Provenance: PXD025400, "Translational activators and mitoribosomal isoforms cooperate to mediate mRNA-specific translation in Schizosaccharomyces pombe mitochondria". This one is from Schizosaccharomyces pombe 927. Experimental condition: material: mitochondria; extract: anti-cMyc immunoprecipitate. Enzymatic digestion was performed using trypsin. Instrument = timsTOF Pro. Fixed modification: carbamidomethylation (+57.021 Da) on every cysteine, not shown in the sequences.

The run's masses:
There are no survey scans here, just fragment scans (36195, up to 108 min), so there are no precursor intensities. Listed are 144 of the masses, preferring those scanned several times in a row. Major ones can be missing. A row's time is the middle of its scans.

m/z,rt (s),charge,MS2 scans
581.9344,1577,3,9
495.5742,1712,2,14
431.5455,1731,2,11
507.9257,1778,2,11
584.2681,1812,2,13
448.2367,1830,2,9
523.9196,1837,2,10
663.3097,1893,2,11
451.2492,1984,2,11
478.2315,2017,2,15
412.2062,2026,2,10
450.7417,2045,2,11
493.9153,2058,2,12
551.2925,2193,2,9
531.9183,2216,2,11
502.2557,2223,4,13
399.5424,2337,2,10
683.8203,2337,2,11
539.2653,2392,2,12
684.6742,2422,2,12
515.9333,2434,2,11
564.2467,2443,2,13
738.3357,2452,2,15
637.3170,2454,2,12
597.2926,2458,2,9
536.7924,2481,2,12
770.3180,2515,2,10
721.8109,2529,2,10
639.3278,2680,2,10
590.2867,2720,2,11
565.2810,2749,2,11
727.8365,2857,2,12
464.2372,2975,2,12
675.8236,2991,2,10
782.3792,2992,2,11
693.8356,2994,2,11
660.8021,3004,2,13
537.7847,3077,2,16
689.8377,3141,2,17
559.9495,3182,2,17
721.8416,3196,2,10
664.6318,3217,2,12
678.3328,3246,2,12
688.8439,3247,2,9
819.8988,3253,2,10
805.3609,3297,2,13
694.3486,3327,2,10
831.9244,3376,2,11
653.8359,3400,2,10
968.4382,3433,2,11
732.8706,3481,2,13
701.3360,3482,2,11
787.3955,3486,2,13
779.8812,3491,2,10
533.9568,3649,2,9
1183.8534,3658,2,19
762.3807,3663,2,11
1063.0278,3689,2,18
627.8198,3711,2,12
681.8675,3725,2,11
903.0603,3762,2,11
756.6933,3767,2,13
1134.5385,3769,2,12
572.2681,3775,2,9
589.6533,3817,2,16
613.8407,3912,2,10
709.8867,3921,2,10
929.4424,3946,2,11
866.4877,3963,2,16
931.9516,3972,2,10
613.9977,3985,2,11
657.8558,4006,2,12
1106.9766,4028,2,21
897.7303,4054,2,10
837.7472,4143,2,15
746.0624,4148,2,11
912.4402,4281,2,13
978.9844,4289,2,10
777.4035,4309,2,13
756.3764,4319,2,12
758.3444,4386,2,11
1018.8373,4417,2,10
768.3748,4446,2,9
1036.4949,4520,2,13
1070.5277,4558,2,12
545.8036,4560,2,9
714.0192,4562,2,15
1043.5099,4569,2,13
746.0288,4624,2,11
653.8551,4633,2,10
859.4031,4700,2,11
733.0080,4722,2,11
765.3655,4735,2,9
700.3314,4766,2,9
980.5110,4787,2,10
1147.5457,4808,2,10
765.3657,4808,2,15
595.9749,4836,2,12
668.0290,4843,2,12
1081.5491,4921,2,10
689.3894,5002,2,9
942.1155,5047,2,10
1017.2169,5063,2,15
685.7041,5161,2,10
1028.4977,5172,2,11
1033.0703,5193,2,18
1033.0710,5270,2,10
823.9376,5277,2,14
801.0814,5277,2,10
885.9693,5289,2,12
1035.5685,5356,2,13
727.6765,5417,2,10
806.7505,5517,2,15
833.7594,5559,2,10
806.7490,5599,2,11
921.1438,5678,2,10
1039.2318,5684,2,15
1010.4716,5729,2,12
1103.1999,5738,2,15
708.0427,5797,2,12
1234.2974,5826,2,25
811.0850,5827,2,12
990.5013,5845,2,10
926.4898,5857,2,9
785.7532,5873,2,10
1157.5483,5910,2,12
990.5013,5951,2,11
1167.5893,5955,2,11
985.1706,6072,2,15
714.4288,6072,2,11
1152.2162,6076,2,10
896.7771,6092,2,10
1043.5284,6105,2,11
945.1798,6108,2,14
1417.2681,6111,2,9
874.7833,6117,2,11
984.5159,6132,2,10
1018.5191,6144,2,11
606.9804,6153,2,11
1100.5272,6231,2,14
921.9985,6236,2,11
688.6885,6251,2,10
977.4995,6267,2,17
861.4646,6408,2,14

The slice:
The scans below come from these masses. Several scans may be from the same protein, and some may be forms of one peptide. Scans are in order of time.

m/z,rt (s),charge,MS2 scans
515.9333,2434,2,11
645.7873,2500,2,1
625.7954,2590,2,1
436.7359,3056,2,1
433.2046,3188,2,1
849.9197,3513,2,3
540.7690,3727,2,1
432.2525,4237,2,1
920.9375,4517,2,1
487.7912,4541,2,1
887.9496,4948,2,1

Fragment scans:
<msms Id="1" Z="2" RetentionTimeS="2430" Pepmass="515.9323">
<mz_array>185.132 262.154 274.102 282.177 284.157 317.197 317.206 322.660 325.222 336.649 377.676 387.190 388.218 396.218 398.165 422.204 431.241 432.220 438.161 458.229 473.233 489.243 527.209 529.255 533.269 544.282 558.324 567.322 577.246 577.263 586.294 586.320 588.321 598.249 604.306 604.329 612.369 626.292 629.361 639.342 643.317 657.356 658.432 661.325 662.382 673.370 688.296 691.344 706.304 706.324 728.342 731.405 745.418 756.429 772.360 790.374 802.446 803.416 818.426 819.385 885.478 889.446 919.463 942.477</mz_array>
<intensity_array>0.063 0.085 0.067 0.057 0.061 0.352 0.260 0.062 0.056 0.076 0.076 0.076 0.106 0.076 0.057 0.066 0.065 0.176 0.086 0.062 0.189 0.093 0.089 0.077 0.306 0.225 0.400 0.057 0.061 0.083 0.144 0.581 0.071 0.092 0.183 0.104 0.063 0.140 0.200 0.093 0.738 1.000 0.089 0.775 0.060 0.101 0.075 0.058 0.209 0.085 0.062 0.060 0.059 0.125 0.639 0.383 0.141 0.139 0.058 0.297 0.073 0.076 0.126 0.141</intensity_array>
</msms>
Assignment: unassigned

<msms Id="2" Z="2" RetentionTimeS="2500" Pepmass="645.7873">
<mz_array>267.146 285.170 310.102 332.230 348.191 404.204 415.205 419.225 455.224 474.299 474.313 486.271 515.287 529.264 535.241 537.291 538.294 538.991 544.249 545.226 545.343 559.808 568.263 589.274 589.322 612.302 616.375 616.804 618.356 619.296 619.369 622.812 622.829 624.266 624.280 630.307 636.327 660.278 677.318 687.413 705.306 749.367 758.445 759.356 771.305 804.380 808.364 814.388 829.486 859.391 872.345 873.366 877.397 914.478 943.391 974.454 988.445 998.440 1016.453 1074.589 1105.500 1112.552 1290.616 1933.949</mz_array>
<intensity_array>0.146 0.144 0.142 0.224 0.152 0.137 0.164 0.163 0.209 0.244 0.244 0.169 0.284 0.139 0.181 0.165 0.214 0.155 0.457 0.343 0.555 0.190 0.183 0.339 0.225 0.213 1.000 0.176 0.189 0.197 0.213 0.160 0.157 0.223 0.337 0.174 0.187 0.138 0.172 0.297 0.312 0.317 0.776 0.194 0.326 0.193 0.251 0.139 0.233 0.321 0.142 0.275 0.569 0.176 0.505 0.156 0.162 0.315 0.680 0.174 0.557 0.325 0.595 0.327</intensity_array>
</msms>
Assignment: SFLATM[+15.9949]M[+15.9949]SQDK 0.90
Labelled peaks:
624.266: y5
771.305: y6
872.345: y7
943.391: y8
348.191: b3
419.225: b4

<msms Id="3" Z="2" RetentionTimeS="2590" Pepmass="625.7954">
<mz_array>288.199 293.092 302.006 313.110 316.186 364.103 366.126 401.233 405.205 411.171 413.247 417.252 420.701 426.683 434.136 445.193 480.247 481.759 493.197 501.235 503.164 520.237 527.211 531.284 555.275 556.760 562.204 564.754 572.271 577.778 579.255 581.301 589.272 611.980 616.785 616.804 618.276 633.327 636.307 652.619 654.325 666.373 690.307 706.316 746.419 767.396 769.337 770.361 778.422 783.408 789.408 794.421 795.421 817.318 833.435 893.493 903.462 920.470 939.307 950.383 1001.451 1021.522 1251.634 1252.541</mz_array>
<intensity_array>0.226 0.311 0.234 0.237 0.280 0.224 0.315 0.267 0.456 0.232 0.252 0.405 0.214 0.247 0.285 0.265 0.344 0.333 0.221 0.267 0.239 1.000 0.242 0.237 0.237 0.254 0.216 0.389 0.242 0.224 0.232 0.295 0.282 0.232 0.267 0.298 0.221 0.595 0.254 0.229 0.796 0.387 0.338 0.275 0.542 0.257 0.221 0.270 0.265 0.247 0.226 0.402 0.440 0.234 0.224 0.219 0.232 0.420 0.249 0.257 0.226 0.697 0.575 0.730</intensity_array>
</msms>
Assignment: NDTSSLLDGSNK 0.99
Labelled peaks:
405.205: y4
520.237: y5
633.327: y6
746.419: y7
833.435: y8
920.470: y9
1021.522: y10
618.276: b6
313.110: b3-H2O
616.785: p-H2O++

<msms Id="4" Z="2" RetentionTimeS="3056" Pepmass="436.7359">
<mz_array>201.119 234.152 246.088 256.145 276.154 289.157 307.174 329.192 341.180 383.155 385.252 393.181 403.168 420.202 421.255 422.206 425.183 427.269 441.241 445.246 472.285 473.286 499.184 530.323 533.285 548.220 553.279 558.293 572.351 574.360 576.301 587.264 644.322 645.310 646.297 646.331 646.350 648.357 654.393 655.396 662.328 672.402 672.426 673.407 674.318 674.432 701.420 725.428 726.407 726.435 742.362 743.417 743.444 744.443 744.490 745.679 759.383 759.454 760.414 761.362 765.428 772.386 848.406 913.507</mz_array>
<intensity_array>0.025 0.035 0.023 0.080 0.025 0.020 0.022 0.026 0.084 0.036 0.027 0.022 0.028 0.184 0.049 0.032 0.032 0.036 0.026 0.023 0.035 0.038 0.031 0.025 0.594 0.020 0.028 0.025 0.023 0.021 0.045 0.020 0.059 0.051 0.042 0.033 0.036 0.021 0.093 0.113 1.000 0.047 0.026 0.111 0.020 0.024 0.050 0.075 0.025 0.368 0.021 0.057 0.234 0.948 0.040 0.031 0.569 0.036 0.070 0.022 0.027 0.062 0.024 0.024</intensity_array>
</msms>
Assignment: IPELMNR 0.99
Labelled peaks:
289.157: y2
420.202: y3
533.285: y4
662.328: y5
759.383: y6
644.322: y5-H2O
645.310: y5-NH3
742.362: y6-NH3

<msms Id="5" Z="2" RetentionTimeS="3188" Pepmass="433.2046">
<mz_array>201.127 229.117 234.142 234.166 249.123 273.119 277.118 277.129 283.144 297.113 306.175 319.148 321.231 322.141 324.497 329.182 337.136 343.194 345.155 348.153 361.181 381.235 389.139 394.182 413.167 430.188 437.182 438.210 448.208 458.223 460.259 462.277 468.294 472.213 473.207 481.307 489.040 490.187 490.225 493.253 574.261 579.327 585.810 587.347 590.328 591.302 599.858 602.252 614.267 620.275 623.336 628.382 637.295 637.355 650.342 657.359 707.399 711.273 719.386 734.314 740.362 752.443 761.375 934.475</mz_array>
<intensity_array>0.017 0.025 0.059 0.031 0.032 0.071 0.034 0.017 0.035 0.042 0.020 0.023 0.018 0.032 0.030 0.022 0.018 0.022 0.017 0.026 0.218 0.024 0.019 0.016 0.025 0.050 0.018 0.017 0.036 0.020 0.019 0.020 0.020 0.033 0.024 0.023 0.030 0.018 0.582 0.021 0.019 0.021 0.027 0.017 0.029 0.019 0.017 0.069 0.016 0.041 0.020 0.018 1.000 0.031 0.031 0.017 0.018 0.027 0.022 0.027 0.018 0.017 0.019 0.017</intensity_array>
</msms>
Assignment: DLFEADR 0.40
Labelled peaks:
361.181: y3
490.225: y4
637.295: y5
319.148: y5++
229.117: b2
273.119: y2-NH3
472.213: y4-H2O
249.123: int(FE-CO)
277.118: int(FE)
348.153: int(FEA)

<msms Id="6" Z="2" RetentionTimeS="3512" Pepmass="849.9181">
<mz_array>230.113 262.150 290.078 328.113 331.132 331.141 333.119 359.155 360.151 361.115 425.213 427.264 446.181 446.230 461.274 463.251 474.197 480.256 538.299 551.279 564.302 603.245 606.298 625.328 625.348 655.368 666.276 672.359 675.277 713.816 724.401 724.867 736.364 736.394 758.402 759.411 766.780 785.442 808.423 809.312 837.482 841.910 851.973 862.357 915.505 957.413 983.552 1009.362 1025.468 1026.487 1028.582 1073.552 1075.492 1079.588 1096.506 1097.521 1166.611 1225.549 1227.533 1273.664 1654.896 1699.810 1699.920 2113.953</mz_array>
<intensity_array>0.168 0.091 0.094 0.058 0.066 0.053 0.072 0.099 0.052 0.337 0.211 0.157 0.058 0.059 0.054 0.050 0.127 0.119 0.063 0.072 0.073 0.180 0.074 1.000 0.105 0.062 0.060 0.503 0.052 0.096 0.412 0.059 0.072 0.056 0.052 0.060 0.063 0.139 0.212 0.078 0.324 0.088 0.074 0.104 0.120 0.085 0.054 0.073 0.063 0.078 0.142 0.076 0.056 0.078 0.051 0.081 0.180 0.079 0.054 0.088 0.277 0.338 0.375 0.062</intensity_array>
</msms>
Assignment: TQESSSNQLVSIYSR 0.99
Labelled peaks:
262.150: y2
425.213: y3
538.299: y4
625.328: y5
724.401: y6
837.482: y7
1079.588: y9
1166.611: y10
230.113: b2
359.155: b3
446.181: b4
862.357: b8
957.413: b9-H2O
463.251: int(VSIY)

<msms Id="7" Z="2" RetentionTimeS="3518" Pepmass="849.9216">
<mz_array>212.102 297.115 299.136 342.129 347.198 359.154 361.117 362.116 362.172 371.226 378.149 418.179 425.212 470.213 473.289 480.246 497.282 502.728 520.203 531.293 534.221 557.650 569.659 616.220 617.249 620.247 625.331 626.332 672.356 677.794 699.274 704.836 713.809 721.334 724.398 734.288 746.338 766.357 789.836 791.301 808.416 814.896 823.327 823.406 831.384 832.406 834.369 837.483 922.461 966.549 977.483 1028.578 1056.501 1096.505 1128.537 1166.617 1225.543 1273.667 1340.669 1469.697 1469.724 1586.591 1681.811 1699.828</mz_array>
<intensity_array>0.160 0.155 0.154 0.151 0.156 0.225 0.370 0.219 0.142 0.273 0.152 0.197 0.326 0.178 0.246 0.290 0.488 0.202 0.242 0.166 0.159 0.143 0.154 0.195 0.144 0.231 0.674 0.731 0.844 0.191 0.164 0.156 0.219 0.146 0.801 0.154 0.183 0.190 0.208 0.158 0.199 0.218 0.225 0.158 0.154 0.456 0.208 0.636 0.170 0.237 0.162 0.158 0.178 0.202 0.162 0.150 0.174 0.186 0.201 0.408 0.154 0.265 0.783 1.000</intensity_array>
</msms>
The same precursor as scan 6 and at about the same time. The peaks in common include scan 6's b3, y3, y5, y6, y7 and y10.
Assignment: TQESSSNQLVSIYSR 0.99
Labelled peaks:
425.212: y3
625.331: y5
724.398: y6
837.483: y7
1166.617: y10
1340.669: y12
1469.724: y13
359.154: b3
620.247: b6
734.288: b7
531.293: y9-H2O++
212.102: b2-H2O
342.129: b3-NH3
1056.501: b10-H2O

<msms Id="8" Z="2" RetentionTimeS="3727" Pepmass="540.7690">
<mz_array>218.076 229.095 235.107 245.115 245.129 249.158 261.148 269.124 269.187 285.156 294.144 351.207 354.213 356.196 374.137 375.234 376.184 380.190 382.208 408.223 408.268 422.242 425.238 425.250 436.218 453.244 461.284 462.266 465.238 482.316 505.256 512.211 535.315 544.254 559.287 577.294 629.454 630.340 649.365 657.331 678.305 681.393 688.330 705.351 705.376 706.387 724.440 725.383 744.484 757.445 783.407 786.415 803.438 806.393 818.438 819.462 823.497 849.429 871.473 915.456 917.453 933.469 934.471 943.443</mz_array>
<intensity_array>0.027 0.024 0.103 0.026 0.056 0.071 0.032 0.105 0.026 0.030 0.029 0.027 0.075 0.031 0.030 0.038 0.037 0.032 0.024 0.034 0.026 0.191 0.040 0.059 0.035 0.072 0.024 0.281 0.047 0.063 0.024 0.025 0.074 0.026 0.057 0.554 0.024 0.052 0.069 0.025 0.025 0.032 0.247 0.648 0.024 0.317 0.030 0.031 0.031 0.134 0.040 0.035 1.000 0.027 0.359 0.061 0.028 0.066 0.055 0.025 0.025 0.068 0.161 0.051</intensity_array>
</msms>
Assignment: FDLQDSLSR 0.99
Labelled peaks:
375.234: y3
462.266: y4
577.294: y5
705.351: y6
818.438: y7
933.469: y8
376.184: b3
559.287: y5-H2O
688.330: y6-NH3
915.456: y8-H2O
235.107: a2

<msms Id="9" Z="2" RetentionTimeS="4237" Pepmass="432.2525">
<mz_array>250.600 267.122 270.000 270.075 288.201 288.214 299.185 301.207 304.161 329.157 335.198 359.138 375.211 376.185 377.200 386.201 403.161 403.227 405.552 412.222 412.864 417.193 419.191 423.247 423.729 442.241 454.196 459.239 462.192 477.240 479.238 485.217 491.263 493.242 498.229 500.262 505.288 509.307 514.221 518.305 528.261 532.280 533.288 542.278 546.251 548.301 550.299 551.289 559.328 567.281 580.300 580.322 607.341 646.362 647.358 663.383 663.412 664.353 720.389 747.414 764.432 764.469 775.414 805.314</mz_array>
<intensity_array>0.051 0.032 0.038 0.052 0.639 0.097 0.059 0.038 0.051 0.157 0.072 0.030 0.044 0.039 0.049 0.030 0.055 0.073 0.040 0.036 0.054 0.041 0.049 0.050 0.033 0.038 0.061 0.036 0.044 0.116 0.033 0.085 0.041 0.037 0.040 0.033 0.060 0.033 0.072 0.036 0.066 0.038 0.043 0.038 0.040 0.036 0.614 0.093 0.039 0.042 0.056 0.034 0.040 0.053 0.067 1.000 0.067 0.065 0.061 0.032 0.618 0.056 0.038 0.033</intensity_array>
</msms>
Assignment: VTIFDIR 0.99
Labelled peaks:
288.201: y2
403.227: y3
550.299: y4
663.383: y5
764.432: y6
386.201: y3-NH3
646.362: y5-NH3
423.247: p-H2O++
376.185: int(IFD)

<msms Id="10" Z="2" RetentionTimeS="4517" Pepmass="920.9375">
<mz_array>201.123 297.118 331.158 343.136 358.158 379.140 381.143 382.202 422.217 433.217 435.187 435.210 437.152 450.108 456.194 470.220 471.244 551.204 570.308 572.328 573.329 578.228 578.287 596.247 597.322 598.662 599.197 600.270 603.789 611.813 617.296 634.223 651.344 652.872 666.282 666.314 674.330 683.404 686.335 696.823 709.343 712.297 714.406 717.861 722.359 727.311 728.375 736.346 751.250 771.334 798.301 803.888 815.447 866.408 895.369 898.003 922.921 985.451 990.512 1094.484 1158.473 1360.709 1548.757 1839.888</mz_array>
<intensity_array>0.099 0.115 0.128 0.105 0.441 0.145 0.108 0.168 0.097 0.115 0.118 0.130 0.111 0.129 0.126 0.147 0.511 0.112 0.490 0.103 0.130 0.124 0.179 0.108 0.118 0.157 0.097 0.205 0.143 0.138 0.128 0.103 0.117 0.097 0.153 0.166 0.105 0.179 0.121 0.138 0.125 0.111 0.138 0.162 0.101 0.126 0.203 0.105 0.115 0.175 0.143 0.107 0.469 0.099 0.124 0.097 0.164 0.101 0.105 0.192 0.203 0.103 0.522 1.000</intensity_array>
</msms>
Assignment: DLEIVLDGTNM[+15.9949]NYAEK 0.90
Labelled peaks:
771.334: y6
1158.473: y10
358.158: b3
471.244: b4
570.308: b5
683.404: b6
1548.757: y14-CH4SO
201.123: a2

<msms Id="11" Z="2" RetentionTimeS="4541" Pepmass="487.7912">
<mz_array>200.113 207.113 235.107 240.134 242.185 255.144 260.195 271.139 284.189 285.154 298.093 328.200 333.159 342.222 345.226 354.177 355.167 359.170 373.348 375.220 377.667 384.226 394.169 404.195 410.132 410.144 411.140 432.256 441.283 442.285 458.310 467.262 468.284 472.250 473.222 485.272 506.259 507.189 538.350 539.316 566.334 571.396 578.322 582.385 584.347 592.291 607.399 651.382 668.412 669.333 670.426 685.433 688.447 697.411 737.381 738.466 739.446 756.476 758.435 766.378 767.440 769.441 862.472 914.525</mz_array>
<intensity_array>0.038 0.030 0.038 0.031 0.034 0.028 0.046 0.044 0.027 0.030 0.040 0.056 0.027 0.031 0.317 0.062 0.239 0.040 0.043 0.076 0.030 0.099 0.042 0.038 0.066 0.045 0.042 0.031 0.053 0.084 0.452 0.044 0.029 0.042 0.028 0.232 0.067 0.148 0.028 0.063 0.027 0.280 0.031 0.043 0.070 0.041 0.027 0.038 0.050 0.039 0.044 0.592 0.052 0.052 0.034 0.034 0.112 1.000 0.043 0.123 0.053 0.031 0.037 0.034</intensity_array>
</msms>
Assignment: AFANILGIR 0.99
Labelled peaks:
345.226: y3
458.310: y4
571.396: y5
685.433: y6
756.476: y7
404.195: b4
328.200: y3-NH3
441.283: y4-NH3
668.412: y6-NH3
739.446: y7-NH3
333.159: int(FAN)

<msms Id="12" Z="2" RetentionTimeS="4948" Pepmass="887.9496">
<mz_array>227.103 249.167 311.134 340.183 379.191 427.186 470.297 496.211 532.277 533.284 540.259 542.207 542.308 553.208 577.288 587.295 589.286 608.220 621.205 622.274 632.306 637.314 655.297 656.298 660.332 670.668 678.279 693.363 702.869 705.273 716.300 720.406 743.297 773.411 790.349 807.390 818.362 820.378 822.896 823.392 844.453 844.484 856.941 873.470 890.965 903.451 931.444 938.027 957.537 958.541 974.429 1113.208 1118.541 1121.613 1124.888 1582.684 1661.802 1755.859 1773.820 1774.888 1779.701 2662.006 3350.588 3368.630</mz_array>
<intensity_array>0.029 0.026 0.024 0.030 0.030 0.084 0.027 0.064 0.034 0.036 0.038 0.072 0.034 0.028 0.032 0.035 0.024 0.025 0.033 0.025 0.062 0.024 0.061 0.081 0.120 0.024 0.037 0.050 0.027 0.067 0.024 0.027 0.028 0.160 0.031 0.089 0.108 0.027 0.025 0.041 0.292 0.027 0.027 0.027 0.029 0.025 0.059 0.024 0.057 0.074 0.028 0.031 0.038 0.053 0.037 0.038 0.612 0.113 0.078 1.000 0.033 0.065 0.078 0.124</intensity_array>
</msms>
Assignment: IPEAEDYIALQDLER 0.99
Labelled peaks:
532.277: y4
660.332: y5
773.411: y6
844.453: y7
957.537: y8
1661.802: y14
340.183: b3
540.259: b5
655.297: b6
818.362: b7
931.444: b8
822.896: y14-NH3++
903.451: a8
1774.888: p
542.207: int(PEAED)
705.273: int(PEAEDY)
823.392: y14-NH3++ isotope

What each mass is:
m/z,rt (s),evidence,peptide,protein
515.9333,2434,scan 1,unassigned,-
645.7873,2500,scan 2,SFLATM[+15.9949]M[+15.9949]SQDK,ssr3
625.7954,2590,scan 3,NDTSSLLDGSNK,osh3
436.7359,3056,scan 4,IPELMNR,ssr3
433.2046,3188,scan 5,DLFEADR (only a guess),"ssr3, if the peptide is right"
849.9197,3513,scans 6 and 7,TQESSSNQLVSIYSR,osh3
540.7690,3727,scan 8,FDLQDSLSR,ssr3
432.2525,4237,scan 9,VTIFDIR,ssr3
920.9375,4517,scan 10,DLEIVLDGTNM[+15.9949]NYAEK,ssr3
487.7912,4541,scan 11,AFANILGIR,ssr3
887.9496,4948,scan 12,IPEAEDYIALQDLER,ssr3

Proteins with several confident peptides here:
- Scans 2, 4, 8, 9, 10, 11 and 12: 7 peptides of SWI/SNF and RSC complexes subunit ssr3 (ssr3, Q9P7S3). These scans cover residues 41-55, 66-74, 211-219, 268-274, 298-304, 317-327 and 373-388 of its 425 residues. Scan 5 may belong here too.
- Scans 3, 6 and 7: 2 peptides of Oxysterol-binding protein homolog C23H4.01c (osh3, O13944). These scans cover residues 44-55 and 256-270 of its 945 residues.